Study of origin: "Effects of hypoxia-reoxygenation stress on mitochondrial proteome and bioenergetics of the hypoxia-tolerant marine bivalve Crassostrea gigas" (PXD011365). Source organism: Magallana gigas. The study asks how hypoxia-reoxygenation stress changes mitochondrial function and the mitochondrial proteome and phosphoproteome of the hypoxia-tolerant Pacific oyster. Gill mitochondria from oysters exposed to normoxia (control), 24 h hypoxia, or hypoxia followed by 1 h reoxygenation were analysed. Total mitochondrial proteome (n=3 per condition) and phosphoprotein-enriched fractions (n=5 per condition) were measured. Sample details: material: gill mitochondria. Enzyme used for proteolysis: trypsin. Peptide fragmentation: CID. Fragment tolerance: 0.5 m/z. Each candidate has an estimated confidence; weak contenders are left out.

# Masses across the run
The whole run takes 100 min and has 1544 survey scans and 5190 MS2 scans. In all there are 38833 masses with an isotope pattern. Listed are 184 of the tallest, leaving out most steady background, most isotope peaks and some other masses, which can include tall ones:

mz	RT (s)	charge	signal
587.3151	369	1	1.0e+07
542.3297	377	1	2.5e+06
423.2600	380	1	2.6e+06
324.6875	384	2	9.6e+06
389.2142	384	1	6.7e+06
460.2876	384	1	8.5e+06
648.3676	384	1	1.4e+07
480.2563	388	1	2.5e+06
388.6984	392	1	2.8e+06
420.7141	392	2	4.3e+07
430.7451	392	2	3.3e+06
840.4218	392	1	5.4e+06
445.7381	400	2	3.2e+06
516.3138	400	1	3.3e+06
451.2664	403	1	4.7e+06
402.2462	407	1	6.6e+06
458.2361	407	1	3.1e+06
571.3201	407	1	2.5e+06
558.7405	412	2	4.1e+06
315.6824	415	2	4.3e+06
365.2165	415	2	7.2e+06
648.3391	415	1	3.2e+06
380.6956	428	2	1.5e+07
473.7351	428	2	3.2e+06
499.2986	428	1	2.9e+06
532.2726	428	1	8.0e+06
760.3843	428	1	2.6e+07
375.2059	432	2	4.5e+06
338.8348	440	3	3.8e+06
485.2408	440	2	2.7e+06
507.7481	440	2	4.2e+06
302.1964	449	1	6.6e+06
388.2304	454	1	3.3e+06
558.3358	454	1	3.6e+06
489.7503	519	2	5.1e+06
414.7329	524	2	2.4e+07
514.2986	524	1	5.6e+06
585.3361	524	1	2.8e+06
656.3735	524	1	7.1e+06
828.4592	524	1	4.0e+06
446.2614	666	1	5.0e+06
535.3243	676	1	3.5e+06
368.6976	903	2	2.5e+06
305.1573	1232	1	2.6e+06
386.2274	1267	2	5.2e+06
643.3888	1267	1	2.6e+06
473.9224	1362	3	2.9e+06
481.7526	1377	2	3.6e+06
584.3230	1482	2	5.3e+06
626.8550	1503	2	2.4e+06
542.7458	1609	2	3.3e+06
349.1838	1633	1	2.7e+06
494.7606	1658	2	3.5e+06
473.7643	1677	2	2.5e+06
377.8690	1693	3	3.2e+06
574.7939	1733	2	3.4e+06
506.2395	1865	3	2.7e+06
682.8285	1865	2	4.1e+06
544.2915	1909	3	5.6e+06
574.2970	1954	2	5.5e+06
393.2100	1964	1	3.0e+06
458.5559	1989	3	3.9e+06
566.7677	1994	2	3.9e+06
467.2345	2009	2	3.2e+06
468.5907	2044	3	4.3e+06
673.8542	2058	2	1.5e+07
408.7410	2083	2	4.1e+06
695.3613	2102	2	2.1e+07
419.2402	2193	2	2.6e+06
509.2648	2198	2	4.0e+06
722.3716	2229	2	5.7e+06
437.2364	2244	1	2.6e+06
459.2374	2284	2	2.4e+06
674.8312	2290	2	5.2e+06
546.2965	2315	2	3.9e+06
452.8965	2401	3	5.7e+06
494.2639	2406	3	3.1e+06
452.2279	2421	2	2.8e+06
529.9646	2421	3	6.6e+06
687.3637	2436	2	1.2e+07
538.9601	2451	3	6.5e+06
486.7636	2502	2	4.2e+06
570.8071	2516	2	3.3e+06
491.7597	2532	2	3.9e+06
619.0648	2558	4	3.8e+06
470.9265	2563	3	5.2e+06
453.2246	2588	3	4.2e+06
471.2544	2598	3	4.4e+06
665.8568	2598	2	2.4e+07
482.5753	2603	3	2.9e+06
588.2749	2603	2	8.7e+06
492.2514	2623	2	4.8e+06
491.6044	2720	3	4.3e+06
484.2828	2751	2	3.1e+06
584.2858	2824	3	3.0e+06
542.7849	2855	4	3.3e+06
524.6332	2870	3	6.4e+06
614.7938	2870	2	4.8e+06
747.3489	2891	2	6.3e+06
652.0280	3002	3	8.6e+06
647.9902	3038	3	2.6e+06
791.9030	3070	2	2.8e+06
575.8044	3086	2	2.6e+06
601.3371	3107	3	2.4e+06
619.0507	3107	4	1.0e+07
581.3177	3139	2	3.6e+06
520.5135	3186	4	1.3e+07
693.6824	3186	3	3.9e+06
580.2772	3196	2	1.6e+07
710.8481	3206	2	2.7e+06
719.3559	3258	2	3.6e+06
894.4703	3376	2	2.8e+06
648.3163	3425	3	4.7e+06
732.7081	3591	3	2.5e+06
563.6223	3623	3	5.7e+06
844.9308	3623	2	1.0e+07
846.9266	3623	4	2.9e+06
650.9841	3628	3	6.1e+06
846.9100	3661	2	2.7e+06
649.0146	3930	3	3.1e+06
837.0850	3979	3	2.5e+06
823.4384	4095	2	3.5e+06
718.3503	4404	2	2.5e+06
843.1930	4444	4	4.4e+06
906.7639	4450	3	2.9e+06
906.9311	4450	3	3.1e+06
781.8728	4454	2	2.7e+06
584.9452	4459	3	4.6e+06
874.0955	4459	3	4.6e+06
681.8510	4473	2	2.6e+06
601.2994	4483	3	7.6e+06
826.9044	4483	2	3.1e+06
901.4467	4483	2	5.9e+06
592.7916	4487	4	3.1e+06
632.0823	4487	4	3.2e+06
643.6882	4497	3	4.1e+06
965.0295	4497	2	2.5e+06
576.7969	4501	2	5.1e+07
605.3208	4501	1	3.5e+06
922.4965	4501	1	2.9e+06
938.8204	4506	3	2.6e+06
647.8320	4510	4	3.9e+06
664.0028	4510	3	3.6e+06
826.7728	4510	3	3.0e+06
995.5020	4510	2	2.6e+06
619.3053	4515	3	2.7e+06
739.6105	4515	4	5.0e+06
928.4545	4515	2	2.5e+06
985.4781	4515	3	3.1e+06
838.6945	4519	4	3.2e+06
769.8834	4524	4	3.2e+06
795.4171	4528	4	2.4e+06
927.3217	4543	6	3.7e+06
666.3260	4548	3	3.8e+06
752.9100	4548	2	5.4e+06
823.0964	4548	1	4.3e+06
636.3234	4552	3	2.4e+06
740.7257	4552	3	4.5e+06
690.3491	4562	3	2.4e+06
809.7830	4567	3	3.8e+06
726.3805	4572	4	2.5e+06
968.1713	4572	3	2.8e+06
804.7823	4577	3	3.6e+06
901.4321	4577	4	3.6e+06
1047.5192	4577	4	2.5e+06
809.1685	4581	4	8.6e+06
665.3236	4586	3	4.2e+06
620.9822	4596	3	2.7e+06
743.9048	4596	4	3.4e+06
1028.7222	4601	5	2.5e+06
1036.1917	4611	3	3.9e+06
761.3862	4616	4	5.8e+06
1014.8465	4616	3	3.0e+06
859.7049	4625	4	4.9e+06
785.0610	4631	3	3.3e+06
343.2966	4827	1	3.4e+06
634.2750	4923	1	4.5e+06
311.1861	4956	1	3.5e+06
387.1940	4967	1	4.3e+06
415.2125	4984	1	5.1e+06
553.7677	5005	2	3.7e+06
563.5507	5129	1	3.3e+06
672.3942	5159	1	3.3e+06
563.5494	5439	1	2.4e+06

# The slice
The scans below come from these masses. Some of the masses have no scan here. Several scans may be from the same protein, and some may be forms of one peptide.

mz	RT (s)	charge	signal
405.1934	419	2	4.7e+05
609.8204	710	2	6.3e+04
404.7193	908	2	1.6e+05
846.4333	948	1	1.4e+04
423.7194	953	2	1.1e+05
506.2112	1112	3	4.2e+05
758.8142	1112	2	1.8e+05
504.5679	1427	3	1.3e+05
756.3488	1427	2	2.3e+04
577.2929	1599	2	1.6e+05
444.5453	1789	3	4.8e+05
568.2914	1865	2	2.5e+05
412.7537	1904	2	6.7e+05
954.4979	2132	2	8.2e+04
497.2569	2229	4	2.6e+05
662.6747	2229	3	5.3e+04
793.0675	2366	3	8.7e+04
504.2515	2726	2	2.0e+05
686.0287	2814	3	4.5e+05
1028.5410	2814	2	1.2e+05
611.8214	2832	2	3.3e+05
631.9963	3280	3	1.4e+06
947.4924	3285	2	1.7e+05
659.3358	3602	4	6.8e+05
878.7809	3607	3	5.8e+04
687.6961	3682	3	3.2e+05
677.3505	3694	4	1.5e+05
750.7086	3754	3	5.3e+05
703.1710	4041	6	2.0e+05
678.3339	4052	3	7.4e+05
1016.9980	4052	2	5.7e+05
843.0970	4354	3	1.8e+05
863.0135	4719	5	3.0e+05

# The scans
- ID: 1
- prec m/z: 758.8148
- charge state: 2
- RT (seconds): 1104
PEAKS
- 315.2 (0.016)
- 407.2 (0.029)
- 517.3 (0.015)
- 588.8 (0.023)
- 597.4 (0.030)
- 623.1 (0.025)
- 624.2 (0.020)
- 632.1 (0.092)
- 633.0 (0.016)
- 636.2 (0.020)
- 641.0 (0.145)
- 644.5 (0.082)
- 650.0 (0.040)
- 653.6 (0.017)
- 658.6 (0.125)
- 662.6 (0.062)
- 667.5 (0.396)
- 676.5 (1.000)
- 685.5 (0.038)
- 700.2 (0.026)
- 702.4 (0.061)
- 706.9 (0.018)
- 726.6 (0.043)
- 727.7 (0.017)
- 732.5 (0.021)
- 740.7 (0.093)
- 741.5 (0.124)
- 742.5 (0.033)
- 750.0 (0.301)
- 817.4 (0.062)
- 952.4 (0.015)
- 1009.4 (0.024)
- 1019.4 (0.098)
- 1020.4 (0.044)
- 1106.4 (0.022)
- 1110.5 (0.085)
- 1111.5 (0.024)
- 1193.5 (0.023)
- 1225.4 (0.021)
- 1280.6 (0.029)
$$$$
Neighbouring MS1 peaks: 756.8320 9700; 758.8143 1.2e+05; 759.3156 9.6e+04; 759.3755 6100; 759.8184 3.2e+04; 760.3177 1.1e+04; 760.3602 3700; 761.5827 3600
Rank 1: YKDTGHDSDSSSAF
Certainty: secure
Next best: none
Protein: Talin-1 (A0A8W8NQ89, Magallana gigas)
Fragment matches:
mz,ion
407.2,b3
597.4,b11 2+
641.0,b12 2+
667.5,b13-H2O 2+
676.5,b13 2+
685.5,b6-NH3
700.2,y7
702.4,b6
750.0,prec-H2O 2+
817.4,b7
1009.4,y10
1019.4,b9
1020.4,b9 M+1
1106.4,b10
1110.5,y11
1111.5,y11 M+1
1193.5,b11
1225.4,y12
1280.6,b12

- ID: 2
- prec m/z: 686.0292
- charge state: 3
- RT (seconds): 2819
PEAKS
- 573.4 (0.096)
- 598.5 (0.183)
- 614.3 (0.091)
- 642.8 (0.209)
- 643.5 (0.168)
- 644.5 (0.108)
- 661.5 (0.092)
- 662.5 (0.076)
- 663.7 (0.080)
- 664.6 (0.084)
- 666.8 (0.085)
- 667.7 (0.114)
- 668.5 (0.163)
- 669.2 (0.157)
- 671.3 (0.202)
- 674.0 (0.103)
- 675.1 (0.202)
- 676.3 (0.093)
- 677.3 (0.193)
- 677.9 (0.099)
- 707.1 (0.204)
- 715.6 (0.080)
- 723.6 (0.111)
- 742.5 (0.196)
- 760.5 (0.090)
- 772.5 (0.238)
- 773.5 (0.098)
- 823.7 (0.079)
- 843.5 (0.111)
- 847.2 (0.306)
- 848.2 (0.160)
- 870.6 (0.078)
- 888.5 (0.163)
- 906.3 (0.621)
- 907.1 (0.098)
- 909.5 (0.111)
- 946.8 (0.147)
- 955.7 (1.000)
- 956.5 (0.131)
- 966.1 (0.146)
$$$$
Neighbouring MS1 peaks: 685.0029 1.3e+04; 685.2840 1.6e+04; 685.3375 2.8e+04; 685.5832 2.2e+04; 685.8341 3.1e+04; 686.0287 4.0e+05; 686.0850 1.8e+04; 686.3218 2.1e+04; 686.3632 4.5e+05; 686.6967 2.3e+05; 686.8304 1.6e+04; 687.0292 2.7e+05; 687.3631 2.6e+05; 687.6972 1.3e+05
Rank 1: LVQGAASDQETLAGAAQQAVK
Certainty: probable
Next best: none
Protein: Talin-1 (A0A8W8NQ89, Magallana gigas)
Fragment matches:
mz,ion
573.4,y5
671.3,b14 2+
715.6,y7 or y14 2+
742.5,b8 or b16 2+
772.5,y8
773.5,y8 M+1
843.5,y9
906.3,b19 2+
955.7,b20 2+

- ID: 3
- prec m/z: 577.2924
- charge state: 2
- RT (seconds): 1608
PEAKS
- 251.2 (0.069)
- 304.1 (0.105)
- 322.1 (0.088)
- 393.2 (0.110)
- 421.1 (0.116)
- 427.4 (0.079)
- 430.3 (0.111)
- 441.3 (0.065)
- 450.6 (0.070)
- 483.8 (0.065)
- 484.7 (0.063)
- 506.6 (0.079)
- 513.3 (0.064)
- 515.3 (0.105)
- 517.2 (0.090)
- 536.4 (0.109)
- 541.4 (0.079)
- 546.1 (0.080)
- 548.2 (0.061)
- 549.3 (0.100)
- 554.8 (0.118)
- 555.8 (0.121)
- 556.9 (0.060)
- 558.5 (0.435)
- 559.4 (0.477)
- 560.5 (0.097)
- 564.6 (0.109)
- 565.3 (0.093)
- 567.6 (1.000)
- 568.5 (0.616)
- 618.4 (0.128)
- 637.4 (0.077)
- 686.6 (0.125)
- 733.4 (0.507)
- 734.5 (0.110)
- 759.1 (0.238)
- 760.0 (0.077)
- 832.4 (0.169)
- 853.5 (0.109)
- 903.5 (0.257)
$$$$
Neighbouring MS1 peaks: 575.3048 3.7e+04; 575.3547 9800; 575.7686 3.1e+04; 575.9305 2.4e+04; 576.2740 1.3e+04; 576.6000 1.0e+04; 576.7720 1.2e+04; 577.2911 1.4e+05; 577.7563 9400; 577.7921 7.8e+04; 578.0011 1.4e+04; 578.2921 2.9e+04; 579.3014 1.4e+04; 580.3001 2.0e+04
Rank 1: YSAVDTSPVSK
Certainty: secure
Next best: none
Protein: Ethanolaminephosphotransferase 1 (A0A8W8IFQ8, Magallana gigas)
Fragment matches:
mz,ion
251.2,b2
304.1,b3-H2O
322.1,b3
393.2,a4
421.1,b4
430.3,y4
517.2,y5
536.4,b5
618.4,y6
637.4,b6
733.4,y7
734.5,y7 M+1
832.4,y8
903.5,y9

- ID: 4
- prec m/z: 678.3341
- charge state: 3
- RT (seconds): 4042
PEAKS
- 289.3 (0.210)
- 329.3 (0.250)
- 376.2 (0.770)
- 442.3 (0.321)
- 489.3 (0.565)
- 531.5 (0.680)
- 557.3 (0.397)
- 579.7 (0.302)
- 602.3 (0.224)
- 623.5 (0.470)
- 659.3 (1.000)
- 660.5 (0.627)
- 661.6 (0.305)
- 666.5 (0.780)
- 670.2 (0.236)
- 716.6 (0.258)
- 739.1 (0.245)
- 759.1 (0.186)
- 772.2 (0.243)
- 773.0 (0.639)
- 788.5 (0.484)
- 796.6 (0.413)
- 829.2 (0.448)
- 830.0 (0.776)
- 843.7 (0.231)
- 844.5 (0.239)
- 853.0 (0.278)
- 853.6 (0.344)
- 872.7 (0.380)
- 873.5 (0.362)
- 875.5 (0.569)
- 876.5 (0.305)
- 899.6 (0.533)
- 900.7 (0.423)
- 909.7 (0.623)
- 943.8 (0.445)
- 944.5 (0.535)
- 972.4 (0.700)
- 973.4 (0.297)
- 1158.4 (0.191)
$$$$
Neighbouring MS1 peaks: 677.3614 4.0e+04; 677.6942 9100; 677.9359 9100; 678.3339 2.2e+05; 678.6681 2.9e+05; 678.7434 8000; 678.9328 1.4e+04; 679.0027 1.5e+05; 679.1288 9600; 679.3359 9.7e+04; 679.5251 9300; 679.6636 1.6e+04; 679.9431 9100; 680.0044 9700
Rank 1: SQILDDDGQWSEGLISAAK
Certainty: secure
Next best: none
Protein: Talin-1 (A0A8W8NQ89, Magallana gigas)
Fragment matches:
mz,ion
289.3,y3
329.3,b3
376.2,y4
442.3,b4
489.3,y5
531.5,y10 2+
557.3,b5
579.7,b10 2+
602.3,y6
623.5,b11 2+
659.3,y7
716.6,b13 2+
739.1,y14 2+
773.0,b14 2+
788.5,y8
796.6,y15 2+
829.2,b15 2+
853.0,y16 2+
872.7,b16 2+
875.5,y9
876.5,y9 M+1
899.6,b17-H2O 2+
909.7,y17 2+
943.8,b18 2+
972.4,b9
973.4,b9 M+1
1158.4,b10

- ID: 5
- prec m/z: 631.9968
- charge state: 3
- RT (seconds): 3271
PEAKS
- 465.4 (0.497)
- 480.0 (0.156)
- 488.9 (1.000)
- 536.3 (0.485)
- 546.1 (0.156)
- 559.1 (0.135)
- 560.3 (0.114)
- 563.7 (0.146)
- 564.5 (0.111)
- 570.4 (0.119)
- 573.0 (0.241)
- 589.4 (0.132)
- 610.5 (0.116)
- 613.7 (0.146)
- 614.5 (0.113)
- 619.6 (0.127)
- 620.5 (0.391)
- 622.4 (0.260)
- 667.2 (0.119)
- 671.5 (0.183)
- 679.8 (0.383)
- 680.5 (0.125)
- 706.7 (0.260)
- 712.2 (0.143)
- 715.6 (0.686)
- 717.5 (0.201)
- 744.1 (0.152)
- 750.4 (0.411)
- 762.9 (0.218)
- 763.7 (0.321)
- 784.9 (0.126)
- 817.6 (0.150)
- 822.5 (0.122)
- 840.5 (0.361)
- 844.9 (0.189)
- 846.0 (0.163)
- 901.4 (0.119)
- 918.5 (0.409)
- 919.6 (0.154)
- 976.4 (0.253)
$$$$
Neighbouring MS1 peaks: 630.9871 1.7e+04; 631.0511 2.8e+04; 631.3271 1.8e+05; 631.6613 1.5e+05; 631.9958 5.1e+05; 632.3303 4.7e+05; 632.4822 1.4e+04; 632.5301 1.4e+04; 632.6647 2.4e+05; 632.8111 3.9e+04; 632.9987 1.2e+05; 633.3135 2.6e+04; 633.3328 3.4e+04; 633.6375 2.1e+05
Rank 1: LTNKIFSNPEDVAGFGGK
Certainty: secure
Next best: none
Protein: Microsomal glutathione S-transferase 1 (A0A8W8LAE1, Magallana gigas)
Fragment matches:
mz,ion
465.4,y5
488.9,y10 2+
536.3,y6
546.1,y11 2+
570.4,b5
573.0,b10 2+
589.4,y12 2+
679.8,b12 2+
715.6,b13 2+
717.5,b6
744.1,b14 2+
750.4,y8
817.6,b15 2+
840.5,y16 2+
918.5,b8
919.6,b8 M+1
976.4,y10

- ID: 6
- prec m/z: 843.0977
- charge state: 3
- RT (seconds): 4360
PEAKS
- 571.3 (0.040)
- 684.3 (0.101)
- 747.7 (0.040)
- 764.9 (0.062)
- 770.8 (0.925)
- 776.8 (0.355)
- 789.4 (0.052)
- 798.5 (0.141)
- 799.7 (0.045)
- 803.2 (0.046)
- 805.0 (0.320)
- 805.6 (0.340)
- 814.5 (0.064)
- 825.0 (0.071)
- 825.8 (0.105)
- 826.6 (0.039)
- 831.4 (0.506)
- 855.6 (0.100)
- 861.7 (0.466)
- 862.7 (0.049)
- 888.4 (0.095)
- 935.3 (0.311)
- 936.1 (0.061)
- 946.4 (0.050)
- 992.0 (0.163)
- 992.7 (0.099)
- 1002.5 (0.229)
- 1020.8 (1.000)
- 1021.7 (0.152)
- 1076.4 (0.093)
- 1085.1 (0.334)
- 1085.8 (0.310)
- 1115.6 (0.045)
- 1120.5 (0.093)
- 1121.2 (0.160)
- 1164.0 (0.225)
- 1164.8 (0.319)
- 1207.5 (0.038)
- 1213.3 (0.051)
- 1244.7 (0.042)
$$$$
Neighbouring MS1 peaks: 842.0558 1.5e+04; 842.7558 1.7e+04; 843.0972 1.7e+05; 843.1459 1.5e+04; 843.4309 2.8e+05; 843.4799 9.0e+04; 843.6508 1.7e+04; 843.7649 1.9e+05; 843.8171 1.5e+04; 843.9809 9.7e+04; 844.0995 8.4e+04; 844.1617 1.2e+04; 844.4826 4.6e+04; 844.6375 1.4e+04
Rank 1: LSSAEGNFLGDYALVENLETTKR
Certainty: secure
Next best: none
Protein: Dynein beta chain, ciliary (CGI_10005381, K1PAG1, Magallana gigas)
Fragment matches:
mz,ion
776.8,y13 2+ or y21 3+
789.4,b8-NH3
805.0,y14 2+
825.0,b16-H2O 2+
861.7,y15 2+ or y7
935.3,y16 2+
992.0,y17 2+
1020.8,y18 2+
1076.4,y19-H2O 2+ or y19-NH3 2+
1085.1,y19 2+
1120.5,y20 2+
1164.0,y21 2+
1207.5,y22 2+

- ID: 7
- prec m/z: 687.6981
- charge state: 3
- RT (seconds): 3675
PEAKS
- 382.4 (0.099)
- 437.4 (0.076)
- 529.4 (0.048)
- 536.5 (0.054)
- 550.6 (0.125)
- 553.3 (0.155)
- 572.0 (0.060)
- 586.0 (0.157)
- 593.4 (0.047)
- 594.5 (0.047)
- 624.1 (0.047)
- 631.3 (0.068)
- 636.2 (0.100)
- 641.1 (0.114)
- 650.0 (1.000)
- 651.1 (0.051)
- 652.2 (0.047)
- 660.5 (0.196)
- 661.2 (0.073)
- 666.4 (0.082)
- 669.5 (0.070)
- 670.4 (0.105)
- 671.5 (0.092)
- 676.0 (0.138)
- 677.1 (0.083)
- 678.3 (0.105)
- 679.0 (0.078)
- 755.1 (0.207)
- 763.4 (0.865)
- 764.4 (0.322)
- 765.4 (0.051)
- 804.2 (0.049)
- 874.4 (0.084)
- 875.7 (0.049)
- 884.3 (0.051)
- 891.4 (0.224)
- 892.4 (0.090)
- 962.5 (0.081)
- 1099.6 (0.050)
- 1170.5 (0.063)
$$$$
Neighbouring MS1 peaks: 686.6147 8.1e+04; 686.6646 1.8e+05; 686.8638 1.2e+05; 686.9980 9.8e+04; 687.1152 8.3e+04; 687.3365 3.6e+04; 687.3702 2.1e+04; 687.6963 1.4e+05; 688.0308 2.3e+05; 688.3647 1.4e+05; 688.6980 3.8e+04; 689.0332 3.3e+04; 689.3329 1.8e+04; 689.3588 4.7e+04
Rank 1: LGPDKISFAGLAQPISDGM[Oxidation]K
Certainty: probable
Next best: none
Protein: NADH-ubiquinone oxidoreductase chain 1 (Q9T7K1, Magallana gigas)
Fragment matches:
mz,ion
382.4,y7 2+
529.4,y10-H2O 2+
550.6,b11 2+
553.3,y5
586.0,b12 2+
641.1,b13-H2O 2+
650.0,b13 2+
666.4,y6
676.0,y13 2+
755.1,b15 2+
763.4,y7
764.4,y7 M+1
874.4,y8-NH3
891.4,y8
892.4,y8 M+1
962.5,y9
1099.6,b11

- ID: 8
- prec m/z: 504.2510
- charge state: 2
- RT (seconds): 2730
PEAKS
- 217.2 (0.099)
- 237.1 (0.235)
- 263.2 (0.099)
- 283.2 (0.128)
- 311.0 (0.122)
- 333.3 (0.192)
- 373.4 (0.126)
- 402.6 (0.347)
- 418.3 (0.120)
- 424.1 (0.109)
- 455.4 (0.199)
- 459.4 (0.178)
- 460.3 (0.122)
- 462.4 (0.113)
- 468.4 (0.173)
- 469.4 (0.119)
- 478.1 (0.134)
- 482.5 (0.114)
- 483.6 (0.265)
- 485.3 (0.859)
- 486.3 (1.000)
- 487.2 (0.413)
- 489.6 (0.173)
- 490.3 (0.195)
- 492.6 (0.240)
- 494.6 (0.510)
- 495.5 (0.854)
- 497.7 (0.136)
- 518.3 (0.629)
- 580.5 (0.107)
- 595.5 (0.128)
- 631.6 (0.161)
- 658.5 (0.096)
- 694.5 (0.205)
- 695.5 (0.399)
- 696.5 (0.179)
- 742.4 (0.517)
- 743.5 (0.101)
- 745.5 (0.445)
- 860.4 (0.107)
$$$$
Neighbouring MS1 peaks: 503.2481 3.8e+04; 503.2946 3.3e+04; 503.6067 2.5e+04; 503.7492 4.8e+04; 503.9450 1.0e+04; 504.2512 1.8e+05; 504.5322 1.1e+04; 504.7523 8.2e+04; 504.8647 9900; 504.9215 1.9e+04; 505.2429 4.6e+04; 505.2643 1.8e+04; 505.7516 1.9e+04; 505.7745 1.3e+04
Rank 1: FDNLGQWK
Certainty: secure
Next best: none
Protein: Doublecortin domain-containing protein (A0A8W8N3R4, Magallana gigas)
Fragment matches:
mz,ion
263.2,b2
333.3,y2
373.4,y6 2+
490.3,b4
495.5,prec-H2O 2+
518.3,y4
745.5,y6
860.4,y7

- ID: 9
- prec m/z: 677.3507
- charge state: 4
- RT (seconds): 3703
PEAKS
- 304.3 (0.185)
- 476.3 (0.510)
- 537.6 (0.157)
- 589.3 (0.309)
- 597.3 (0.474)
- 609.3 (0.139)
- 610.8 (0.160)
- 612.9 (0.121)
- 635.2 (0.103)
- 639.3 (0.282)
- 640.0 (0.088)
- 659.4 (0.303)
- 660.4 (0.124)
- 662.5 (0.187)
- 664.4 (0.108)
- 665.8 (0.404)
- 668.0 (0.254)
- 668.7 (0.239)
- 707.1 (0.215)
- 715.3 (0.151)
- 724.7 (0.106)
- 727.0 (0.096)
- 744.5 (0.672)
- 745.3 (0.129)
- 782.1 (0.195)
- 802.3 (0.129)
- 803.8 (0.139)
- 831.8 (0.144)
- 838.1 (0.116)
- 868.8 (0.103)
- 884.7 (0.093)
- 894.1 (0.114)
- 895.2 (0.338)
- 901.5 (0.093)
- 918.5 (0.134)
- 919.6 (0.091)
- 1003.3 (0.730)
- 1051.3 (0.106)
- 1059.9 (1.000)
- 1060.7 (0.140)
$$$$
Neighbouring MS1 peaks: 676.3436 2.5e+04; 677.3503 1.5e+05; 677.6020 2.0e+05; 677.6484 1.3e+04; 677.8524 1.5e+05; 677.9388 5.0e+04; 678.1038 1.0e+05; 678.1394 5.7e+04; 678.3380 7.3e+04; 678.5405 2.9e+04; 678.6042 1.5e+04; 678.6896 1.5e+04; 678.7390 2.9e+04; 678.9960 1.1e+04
Rank 1: LTNKIFSNPEDVAGFGGKEIIGDER
Certainty: secure
Next best: none
Protein: Microsomal glutathione S-transferase 1 (A0A8W8LAE1, Magallana gigas)
Fragment matches:
mz,ion
304.3,y2
476.3,y4
589.3,y5
597.3,y17 3+
635.2,y18 3+
639.3,y12 2+
664.4,y19 3+
724.7,y14 2+
782.1,y15 2+
831.8,y23 3+ or y7
895.2,y17 2+
901.5,b8-NH3
918.5,b8
919.6,b8 M+1
1003.3,b19 2+
1059.9,b20 2+

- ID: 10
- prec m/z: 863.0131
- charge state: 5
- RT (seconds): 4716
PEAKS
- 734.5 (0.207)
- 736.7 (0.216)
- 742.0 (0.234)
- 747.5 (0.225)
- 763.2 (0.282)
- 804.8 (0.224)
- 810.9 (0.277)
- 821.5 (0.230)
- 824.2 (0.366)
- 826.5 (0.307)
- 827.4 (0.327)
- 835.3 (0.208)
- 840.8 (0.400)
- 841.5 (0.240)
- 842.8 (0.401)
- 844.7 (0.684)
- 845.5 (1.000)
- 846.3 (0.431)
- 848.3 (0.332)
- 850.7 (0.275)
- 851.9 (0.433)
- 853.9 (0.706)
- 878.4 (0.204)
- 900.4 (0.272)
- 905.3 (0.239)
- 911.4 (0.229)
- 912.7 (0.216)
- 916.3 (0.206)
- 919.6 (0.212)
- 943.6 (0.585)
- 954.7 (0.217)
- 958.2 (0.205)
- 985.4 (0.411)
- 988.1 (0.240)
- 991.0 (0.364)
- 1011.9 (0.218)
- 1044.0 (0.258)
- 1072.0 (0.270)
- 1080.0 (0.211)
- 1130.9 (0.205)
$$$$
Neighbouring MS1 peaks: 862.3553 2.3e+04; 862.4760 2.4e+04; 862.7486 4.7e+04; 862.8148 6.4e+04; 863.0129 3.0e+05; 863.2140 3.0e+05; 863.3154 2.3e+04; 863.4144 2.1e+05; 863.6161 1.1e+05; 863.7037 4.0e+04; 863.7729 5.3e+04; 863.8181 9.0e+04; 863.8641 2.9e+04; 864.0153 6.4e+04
Rank 1: unassigned

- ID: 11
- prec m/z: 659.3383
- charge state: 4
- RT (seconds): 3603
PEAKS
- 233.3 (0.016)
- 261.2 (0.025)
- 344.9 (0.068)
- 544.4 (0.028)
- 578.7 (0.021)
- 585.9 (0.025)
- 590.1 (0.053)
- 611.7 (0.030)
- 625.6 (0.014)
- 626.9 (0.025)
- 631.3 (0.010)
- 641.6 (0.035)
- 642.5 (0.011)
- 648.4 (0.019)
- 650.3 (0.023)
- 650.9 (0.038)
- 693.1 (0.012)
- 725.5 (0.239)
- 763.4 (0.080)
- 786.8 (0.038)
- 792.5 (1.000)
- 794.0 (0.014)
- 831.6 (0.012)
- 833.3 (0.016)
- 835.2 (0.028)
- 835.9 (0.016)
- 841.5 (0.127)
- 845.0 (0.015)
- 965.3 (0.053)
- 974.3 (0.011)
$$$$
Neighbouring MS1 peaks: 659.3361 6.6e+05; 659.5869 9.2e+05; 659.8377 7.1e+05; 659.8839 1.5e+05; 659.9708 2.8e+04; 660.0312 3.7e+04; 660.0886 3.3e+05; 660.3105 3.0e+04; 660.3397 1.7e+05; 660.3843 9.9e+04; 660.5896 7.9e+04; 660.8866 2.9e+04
Rank 1: IFSNPEDVAGFGGKEIIGDERVER
Certainty: probable
Next best: none
Protein: Microsomal glutathione S-transferase 1 (A0A8W8LAE1, Magallana gigas)
Fragment matches:
mz,ion
261.2,b2
725.5,y20 3+
763.4,y21 3+
792.5,y22 3+
841.5,y23 3+

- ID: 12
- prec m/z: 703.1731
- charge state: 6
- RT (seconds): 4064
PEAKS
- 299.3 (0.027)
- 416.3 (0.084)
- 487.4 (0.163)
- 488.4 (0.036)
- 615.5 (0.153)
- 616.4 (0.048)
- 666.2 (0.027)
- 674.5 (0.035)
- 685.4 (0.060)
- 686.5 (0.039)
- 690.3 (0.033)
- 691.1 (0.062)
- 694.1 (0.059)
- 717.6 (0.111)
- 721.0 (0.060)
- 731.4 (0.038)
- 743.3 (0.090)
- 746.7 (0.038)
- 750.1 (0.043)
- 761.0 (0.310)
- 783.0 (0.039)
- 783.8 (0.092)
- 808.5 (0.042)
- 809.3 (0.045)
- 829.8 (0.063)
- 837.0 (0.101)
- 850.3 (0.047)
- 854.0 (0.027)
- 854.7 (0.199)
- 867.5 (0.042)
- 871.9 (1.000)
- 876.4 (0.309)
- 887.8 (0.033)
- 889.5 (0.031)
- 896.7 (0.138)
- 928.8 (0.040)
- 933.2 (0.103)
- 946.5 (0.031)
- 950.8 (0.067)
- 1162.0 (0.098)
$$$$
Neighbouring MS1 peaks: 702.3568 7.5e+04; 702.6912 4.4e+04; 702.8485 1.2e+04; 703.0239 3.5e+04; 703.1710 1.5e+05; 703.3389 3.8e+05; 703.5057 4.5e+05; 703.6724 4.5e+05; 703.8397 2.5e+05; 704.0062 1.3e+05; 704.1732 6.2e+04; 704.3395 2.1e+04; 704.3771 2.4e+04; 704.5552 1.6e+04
Rank 1: no confident match

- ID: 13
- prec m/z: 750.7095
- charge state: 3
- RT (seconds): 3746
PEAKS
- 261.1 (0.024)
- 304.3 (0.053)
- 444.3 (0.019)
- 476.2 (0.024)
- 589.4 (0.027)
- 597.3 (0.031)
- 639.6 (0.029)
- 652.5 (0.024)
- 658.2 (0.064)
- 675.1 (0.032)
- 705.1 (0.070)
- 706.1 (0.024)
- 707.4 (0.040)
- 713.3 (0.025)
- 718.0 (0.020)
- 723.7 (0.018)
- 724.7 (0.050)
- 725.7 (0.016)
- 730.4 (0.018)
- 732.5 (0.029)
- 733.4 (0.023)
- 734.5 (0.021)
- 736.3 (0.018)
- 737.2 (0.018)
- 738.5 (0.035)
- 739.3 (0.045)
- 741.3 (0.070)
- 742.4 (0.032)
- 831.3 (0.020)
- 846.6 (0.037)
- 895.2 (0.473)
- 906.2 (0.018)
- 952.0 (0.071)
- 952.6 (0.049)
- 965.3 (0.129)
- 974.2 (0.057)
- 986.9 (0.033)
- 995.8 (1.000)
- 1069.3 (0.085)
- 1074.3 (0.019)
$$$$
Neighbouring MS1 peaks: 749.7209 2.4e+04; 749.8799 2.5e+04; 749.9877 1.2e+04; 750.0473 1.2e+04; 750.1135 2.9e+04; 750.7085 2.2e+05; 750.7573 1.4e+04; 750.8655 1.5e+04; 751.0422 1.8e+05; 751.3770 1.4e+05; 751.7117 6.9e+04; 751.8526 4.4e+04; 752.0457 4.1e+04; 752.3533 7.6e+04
Relative to scan 9, the neutral mass is about 456.27 Da lighter. The peaks in common include scan 9's y2, y4, y12 2+, y14 2+ and y17 2+.
Rank 1: IFSNPEDVAGFGGKEIIGDER
Certainty: secure
Next best: none
Protein: Microsomal glutathione S-transferase 1 (A0A8W8LAE1, Magallana gigas)
Fragment matches:
mz,ion
261.1,b2
304.3,y2
476.2,y4
639.6,y12 2+
675.1,y13 2+
724.7,y14 2+
846.6,y16 2+
895.2,y17 2+
952.0,y18 2+
965.3,b19-H2O 2+
974.2,b19 2+
995.8,y19 2+
1069.3,y20 2+

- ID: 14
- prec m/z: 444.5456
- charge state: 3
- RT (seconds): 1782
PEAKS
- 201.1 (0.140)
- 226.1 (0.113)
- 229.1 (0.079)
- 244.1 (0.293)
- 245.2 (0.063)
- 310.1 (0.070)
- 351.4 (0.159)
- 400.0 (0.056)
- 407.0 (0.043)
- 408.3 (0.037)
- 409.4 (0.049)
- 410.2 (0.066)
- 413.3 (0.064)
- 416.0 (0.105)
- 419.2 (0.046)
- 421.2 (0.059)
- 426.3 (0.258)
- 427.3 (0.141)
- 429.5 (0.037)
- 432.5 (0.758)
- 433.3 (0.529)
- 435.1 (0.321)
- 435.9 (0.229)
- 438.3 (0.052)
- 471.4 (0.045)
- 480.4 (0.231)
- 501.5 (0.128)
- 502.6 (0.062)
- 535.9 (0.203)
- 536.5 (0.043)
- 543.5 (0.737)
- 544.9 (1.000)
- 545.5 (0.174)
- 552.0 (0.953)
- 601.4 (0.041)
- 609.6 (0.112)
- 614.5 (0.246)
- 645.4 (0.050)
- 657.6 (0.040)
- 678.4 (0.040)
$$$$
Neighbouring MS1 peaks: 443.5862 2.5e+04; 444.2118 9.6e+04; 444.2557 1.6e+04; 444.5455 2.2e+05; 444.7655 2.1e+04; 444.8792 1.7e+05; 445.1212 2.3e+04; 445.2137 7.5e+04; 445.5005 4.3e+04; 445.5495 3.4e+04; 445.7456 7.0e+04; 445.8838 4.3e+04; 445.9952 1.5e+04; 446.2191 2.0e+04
Rank 1: NEEEEARDALR
Certainty: secure
Next best: none
Protein: Solute carrier family 2, facilitated glucose transporter member 1 (CGI_10027842, K1QTP5, Magallana gigas)
Fragment matches:
mz,ion
226.1,b2-H2O
244.1,b2
351.4,y6 2+
416.0,y7 2+
480.4,y8 2+
535.9,y9-H2O 2+
544.9,y9 2+
609.6,y10 2+

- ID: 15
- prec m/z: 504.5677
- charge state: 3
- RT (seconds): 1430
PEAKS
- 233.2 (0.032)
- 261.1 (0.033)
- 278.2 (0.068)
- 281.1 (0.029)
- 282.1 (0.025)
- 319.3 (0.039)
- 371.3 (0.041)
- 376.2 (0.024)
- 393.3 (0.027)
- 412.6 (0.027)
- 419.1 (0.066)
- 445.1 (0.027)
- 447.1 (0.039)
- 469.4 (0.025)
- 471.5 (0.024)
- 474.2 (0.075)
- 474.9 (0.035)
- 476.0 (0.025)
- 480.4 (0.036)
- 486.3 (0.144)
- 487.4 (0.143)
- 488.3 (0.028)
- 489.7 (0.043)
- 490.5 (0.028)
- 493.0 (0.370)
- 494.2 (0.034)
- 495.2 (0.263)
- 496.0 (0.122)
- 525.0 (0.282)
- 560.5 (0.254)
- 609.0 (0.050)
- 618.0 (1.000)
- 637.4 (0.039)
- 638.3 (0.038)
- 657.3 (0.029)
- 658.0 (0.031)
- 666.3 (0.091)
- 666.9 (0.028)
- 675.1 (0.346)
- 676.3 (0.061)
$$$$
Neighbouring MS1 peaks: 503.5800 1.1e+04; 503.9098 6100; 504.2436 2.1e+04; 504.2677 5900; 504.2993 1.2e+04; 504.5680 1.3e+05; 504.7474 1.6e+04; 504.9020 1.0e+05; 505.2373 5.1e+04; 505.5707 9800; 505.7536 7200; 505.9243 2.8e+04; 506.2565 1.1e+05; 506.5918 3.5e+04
Rank 1: YNDATNTEWNKR
Certainty: probable
Next best: none
Protein: Doublecortin domain-containing protein (A0A8W8N3R4, Magallana gigas)
Fragment matches:
mz,ion
278.2,b2
474.2,y7 2+
525.0,y8 2+
560.5,y9 2+
618.0,y10 2+
666.3,y11-NH3 2+ or y11-H2O 2+
675.1,y11 2+

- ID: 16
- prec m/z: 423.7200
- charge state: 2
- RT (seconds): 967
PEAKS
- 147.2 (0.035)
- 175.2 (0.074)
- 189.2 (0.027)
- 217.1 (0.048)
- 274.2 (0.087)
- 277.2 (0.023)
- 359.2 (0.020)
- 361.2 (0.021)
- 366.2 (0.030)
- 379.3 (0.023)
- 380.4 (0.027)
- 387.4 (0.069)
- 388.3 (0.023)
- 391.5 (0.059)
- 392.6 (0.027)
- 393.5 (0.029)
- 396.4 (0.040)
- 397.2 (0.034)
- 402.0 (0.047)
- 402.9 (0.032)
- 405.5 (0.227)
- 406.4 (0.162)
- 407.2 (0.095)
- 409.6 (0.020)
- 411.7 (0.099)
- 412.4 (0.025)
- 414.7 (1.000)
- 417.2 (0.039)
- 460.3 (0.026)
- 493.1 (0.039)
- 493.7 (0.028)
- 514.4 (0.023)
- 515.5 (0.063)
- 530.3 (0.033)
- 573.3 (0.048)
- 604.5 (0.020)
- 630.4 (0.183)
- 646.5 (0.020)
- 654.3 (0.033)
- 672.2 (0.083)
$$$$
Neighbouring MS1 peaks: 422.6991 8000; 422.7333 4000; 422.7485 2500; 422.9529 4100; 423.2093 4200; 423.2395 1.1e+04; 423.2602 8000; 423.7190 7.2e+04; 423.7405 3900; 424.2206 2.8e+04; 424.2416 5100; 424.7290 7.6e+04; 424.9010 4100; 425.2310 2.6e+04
Rank 1: DTDQIVR
Certainty: probable
Next best: none
Fragment matches:
mz,ion
175.2,y1
189.2,a2
217.1,b2
274.2,y2
366.2,y6 2+
387.4,y3
388.3,y3 M+1
414.7,prec-H2O 2+
460.3,b4
573.3,b5
630.4,y5
654.3,b6-H2O
672.2,b6

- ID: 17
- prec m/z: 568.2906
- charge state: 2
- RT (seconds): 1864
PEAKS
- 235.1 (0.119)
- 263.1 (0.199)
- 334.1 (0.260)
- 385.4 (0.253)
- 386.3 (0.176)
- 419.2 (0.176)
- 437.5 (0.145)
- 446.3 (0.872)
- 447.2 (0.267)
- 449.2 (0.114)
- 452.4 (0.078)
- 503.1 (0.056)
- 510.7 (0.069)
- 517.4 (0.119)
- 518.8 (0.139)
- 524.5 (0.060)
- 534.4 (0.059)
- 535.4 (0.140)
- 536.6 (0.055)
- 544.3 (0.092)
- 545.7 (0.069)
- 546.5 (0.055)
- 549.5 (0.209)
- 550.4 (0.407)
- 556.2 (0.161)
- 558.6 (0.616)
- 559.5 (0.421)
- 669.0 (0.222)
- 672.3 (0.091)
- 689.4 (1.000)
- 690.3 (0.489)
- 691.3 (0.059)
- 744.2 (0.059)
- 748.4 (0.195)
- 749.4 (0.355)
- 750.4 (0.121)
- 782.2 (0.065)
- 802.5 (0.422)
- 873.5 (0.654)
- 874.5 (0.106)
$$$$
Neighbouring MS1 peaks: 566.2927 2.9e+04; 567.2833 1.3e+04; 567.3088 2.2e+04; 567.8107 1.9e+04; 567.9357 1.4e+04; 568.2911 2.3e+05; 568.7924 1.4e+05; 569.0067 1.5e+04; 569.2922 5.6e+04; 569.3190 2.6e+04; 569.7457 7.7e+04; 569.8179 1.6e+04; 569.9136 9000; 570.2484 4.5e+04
Rank 1: VYAIDGAPSSR
Certainty: secure
Next best: none
Protein: Neural-cadherin (CGI_10014372, K1Q7G7, Magallana gigas)
Fragment matches:
mz,ion
235.1,a2
263.1,b2
334.1,b3
437.5,y9 2+
446.3,y4
517.4,y5
518.8,y10 2+
534.4,a5
544.3,b5-H2O
672.3,b7-H2O or y7-NH3
689.4,y7
802.5,y8
873.5,y9

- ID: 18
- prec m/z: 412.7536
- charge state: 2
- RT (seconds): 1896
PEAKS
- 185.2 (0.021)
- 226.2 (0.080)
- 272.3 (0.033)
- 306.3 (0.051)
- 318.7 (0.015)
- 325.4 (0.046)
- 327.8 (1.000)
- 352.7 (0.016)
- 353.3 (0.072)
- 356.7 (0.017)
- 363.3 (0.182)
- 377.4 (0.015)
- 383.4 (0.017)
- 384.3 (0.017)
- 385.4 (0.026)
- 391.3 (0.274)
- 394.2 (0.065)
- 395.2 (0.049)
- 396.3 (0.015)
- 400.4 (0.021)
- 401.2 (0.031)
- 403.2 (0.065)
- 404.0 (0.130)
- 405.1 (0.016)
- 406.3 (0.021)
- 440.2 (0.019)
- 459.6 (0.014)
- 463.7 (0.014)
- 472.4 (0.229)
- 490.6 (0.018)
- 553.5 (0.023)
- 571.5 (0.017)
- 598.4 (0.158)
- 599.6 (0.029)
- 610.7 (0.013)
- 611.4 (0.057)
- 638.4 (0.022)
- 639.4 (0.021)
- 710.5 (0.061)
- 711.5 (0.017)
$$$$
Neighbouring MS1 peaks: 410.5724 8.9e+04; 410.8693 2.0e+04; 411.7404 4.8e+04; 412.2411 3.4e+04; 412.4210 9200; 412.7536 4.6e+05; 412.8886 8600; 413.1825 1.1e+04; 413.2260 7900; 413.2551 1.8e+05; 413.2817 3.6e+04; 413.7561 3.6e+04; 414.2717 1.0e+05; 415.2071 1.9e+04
Rank 1: ALPTGLPR
Certainty: favoured
Next best: none
Protein: Tripartite motif-containing protein 45 (A0A8W8MKB6, Magallana gigas), if the peptide is right
Fragment matches:
mz,ion
185.2,b2
272.3,y2
385.4,y3
404.0,prec-H2O 2+
553.5,b6

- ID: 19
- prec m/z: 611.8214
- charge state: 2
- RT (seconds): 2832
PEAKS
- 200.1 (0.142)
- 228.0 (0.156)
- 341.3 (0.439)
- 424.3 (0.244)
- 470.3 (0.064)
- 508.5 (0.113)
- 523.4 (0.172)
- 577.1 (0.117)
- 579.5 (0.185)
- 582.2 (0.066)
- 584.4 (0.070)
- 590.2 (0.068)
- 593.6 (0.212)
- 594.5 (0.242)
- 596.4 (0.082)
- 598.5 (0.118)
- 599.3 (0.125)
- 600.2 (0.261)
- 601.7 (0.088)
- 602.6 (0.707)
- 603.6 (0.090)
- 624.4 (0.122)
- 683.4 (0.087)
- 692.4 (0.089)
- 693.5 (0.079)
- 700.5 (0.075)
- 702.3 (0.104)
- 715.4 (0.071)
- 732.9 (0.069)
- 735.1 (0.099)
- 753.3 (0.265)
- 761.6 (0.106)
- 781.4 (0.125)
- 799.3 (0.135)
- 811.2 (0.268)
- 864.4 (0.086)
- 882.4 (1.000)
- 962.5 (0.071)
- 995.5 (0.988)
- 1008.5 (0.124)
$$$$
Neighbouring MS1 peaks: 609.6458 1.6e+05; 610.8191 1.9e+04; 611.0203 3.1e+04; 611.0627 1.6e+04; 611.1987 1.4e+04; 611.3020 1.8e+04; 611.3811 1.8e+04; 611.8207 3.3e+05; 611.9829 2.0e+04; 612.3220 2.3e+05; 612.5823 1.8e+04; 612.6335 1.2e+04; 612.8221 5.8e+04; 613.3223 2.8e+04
Rank 1: NLIEETVYNK
Certainty: secure
Next best: none
Protein: Neural-cadherin (CGI_10014372, K1Q7G7, Magallana gigas)
Fragment matches:
mz,ion
200.1,a2
228.0,b2
341.3,b3
424.3,y3
470.3,b4
523.4,y4
582.2,b5-NH3
599.3,b5
602.6,prec-H2O 2+
624.4,y5
683.4,b6-NH3
700.5,b6
753.3,y6
781.4,b7-H2O
799.3,b7
864.4,y7-H2O
882.4,y7
962.5,b8
995.5,y8

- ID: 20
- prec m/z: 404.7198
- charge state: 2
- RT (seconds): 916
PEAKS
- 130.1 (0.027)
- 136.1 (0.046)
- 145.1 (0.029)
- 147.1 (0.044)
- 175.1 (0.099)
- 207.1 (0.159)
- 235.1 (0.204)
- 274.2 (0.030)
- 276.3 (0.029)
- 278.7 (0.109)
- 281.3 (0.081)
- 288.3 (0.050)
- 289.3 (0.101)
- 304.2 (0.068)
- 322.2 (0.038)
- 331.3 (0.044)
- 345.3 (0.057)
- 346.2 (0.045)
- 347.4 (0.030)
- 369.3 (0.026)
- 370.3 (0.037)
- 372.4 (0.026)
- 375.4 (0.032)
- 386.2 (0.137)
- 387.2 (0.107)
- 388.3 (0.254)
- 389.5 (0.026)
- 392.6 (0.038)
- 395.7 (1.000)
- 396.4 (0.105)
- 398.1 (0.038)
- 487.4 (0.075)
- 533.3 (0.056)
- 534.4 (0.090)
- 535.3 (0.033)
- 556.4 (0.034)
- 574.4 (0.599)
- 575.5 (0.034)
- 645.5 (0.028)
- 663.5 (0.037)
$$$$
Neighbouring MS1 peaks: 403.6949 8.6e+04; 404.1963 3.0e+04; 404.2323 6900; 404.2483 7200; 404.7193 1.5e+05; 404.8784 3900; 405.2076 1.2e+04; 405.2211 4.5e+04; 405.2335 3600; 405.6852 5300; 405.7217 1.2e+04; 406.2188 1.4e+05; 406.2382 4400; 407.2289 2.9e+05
Rank 1: YASVGGVR
Certainty: secure
Next best: none
Protein: NADH-ubiquinone oxidoreductase chain 1 (Q9T7K1, Magallana gigas)
Fragment matches:
mz,ion
175.1,y1
207.1,a2
235.1,b2
274.2,y2
278.7,y6-H2O 2+
304.2,b3-H2O
322.2,b3
331.3,y3
388.3,y4
395.7,prec-H2O 2+
487.4,y5
556.4,y6-H2O
574.4,y6
575.5,y6 M+1
645.5,y7

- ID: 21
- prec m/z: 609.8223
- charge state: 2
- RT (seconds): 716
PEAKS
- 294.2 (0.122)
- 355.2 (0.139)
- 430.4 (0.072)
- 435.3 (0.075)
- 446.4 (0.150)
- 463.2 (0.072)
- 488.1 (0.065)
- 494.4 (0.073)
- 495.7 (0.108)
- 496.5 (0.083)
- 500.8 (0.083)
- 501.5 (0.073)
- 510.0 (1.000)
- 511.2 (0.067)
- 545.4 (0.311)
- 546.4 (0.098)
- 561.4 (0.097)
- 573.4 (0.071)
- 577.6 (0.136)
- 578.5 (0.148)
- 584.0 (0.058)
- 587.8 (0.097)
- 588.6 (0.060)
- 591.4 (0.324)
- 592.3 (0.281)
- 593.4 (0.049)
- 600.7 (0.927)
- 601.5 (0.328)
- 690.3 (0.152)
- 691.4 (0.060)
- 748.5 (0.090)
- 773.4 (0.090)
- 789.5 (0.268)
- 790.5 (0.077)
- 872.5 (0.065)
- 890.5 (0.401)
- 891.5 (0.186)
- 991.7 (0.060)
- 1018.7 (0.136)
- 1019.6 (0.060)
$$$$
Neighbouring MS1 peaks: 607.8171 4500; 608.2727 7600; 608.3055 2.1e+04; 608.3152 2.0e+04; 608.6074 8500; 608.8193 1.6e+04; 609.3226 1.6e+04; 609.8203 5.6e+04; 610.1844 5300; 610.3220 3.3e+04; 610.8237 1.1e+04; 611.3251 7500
Rank 1: TVKTVEDEAAR
Certainty: secure
Next best: none
Protein: Talin-1 (A0A8W8NQ89, Magallana gigas)
Fragment matches:
mz,ion
430.4,b4
446.4,y4
500.8,y9-H2O 2+
510.0,y9 2+
561.4,y5
600.7,prec-H2O 2+
690.3,y6
691.4,y6 M+1
773.4,b7
789.5,y7
790.5,y7 M+1
872.5,y8-H2O
890.5,y8
891.5,y8 M+1
1018.7,y9
1019.6,y9 M+1

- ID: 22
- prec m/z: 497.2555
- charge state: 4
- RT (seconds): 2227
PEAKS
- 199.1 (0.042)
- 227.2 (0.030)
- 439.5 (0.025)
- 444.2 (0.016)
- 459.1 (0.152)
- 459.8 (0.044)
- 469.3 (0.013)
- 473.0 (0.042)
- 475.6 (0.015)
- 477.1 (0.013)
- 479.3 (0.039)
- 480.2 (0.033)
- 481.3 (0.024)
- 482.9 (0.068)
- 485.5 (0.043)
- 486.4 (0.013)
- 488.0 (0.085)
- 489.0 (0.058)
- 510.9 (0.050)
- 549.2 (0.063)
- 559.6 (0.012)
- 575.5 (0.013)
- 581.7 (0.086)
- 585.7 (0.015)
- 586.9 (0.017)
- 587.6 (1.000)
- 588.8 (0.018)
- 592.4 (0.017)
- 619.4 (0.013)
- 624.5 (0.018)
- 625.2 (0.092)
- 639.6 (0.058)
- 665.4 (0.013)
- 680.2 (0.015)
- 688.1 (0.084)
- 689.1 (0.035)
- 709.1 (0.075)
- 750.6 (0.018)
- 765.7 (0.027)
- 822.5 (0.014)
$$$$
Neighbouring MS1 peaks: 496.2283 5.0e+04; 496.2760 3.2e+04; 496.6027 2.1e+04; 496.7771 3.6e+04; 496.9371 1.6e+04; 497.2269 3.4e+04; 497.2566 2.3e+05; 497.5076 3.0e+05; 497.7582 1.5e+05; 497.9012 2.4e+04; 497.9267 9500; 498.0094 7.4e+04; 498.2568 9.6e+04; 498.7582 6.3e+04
Rank 1: LLDDLSTNHVTANPHNPK
Certainty: probable
Next best: none
Protein: Doublecortin domain-containing protein (A0A8W8N3R4, Magallana gigas)
Fragment matches:
mz,ion
199.1,a2
227.2,b2
473.0,y13 3+
510.9,y14 3+
587.6,y16 3+
625.2,y17 3+
709.1,y13 2+

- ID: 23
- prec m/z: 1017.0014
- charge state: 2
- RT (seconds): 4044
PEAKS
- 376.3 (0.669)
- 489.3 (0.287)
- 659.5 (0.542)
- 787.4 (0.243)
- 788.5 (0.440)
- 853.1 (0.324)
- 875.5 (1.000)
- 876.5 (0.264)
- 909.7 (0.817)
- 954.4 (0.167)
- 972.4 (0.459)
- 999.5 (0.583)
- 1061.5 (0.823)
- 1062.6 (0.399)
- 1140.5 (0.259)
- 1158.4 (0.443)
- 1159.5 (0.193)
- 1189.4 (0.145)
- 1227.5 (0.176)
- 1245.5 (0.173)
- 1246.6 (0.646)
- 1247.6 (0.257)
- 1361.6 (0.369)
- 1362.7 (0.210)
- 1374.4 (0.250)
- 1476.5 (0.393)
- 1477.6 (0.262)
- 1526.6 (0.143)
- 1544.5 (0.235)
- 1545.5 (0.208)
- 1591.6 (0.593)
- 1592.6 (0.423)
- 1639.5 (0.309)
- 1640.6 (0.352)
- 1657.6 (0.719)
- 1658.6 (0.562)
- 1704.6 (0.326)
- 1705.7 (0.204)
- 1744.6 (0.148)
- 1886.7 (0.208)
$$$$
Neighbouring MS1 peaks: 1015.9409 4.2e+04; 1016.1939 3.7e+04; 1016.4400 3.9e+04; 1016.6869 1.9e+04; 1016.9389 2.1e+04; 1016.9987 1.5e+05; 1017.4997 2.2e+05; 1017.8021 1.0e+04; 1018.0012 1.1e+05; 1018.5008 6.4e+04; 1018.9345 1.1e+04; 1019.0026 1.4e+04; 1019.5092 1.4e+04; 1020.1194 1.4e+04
Same neutral mass as scan 4, at another charge and at about the same time. The peaks in common include that scan's b10, y4, y5, y7, y8, y9, y16 2+ and y17 2+.
Rank 1: SQILDDDGQWSEGLISAAK
Certainty: secure
Next best: none
Protein: Talin-1 (A0A8W8NQ89, Magallana gigas)
Fragment matches:
mz,ion
376.3,y4
489.3,y5
659.5,y7
787.4,b7
788.5,y8
853.1,y16 2+
875.5,y9
876.5,y9 M+1
909.7,y17 2+
954.4,b9-H2O
972.4,b9
1061.5,y10
1062.6,y10 M+1
1140.5,b10-H2O
1158.4,b10
1159.5,b10 M+1
1189.4,y11
1227.5,b11-H2O
1245.5,b11
1246.6,y12
1247.6,y12 M+1
1361.6,y13
1362.7,y13 M+1
1374.4,b12
1476.5,y14
1477.6,y14 M+1
1526.6,b14-H2O
1544.5,b14
1545.5,b14 M+1
1591.6,y15
1592.6,y15 M+1
1657.6,b15
1658.6,b15 M+1
1704.6,y16
1705.7,y16 M+1
1744.6,b16
1886.7,b18

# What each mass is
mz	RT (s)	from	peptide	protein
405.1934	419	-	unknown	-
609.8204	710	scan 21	TVKTVEDEAAR	Talin-1 (A0A8W8NQ89)
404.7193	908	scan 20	YASVGGVR	NADH-ubiquinone oxidoreductase chain 1 (Q9T7K1)
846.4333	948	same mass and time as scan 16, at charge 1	DTDQIVR	-
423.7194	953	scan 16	DTDQIVR	-
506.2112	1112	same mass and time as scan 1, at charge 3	YKDTGHDSDSSSAF	Talin-1 (A0A8W8NQ89)
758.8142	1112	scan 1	YKDTGHDSDSSSAF	Talin-1 (A0A8W8NQ89)
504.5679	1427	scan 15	YNDATNTEWNKR	Doublecortin domain-containing protein (A0A8W8N3R4)
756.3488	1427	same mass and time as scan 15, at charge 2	YNDATNTEWNKR	Doublecortin domain-containing protein (A0A8W8N3R4)
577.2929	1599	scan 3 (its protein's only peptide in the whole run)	YSAVDTSPVSK	Ethanolaminephosphotransferase 1 (A0A8W8IFQ8) (rests on one peptide)
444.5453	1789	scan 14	NEEEEARDALR	Solute carrier family 2, facilitated glucose transporter member 1 (K1QTP5)
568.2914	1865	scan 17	VYAIDGAPSSR	Neural-cadherin (K1Q7G7)
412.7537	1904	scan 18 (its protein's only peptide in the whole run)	ALPTGLPR (uncertain)	Tripartite motif-containing protein 45 (A0A8W8MKB6), if the peptide is right (rests on one peptide)
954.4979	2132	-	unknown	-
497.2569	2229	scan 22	LLDDLSTNHVTANPHNPK	Doublecortin domain-containing protein (A0A8W8N3R4)
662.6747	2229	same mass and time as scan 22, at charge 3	LLDDLSTNHVTANPHNPK	Doublecortin domain-containing protein (A0A8W8N3R4)
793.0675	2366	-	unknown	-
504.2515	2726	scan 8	FDNLGQWK	Doublecortin domain-containing protein (A0A8W8N3R4)
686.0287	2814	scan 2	LVQGAASDQETLAGAAQQAVK	Talin-1 (A0A8W8NQ89)
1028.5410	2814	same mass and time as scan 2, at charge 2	LVQGAASDQETLAGAAQQAVK	Talin-1 (A0A8W8NQ89)
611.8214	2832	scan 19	NLIEETVYNK	Neural-cadherin (K1Q7G7)
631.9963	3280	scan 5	LTNKIFSNPEDVAGFGGK	Microsomal glutathione S-transferase 1 (A0A8W8LAE1)
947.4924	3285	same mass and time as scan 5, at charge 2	LTNKIFSNPEDVAGFGGK	Microsomal glutathione S-transferase 1 (A0A8W8LAE1)
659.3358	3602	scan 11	IFSNPEDVAGFGGKEIIGDERVER	Microsomal glutathione S-transferase 1 (A0A8W8LAE1)
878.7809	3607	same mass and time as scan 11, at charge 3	IFSNPEDVAGFGGKEIIGDERVER	Microsomal glutathione S-transferase 1 (A0A8W8LAE1)
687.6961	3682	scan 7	LGPDKISFAGLAQPISDGM[Oxidation]K	NADH-ubiquinone oxidoreductase chain 1 (Q9T7K1)
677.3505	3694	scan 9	LTNKIFSNPEDVAGFGGKEIIGDER	Microsomal glutathione S-transferase 1 (A0A8W8LAE1)
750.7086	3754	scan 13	IFSNPEDVAGFGGKEIIGDER	Microsomal glutathione S-transferase 1 (A0A8W8LAE1)
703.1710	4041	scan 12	unknown	-
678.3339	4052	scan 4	SQILDDDGQWSEGLISAAK	Talin-1 (A0A8W8NQ89)
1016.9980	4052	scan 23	SQILDDDGQWSEGLISAAK	Talin-1 (A0A8W8NQ89)
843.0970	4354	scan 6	LSSAEGNFLGDYALVENLETTKR	Dynein beta chain, ciliary (K1PAG1)
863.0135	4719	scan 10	unknown	-

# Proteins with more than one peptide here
- Scans 1, 2, 4, 21 and 23: 4 peptides of Talin-1 (A0A8W8NQ89, Magallana gigas). These scans cover residues 2019-2039, 2117-2127, 2374-2392 and 2524-2537 of its 2537 residues.
- Scans 5, 9, 11 and 13: 4 peptides of Microsomal glutathione S-transferase 1 (A0A8W8LAE1, Magallana gigas). These scans cover residues 37-64 of its 147 residues.
- Scans 7 and 20: 2 peptides of NADH-ubiquinone oxidoreductase chain 1 (Q9T7K1, Magallana gigas). These scans cover residues 67-86 and 159-166 of its 340 residues.
- Scans 8, 15 and 22: 3 peptides of Doublecortin domain-containing protein (A0A8W8N3R4, Magallana gigas). These scans cover residues 555-572 and 848-867 of its 1909 residues.
- Scans 17 and 19: 2 peptides of Neural-cadherin (CGI_10014372, K1Q7G7, Magallana gigas). These scans cover residues 487-497 and 635-644 of its 2318 residues.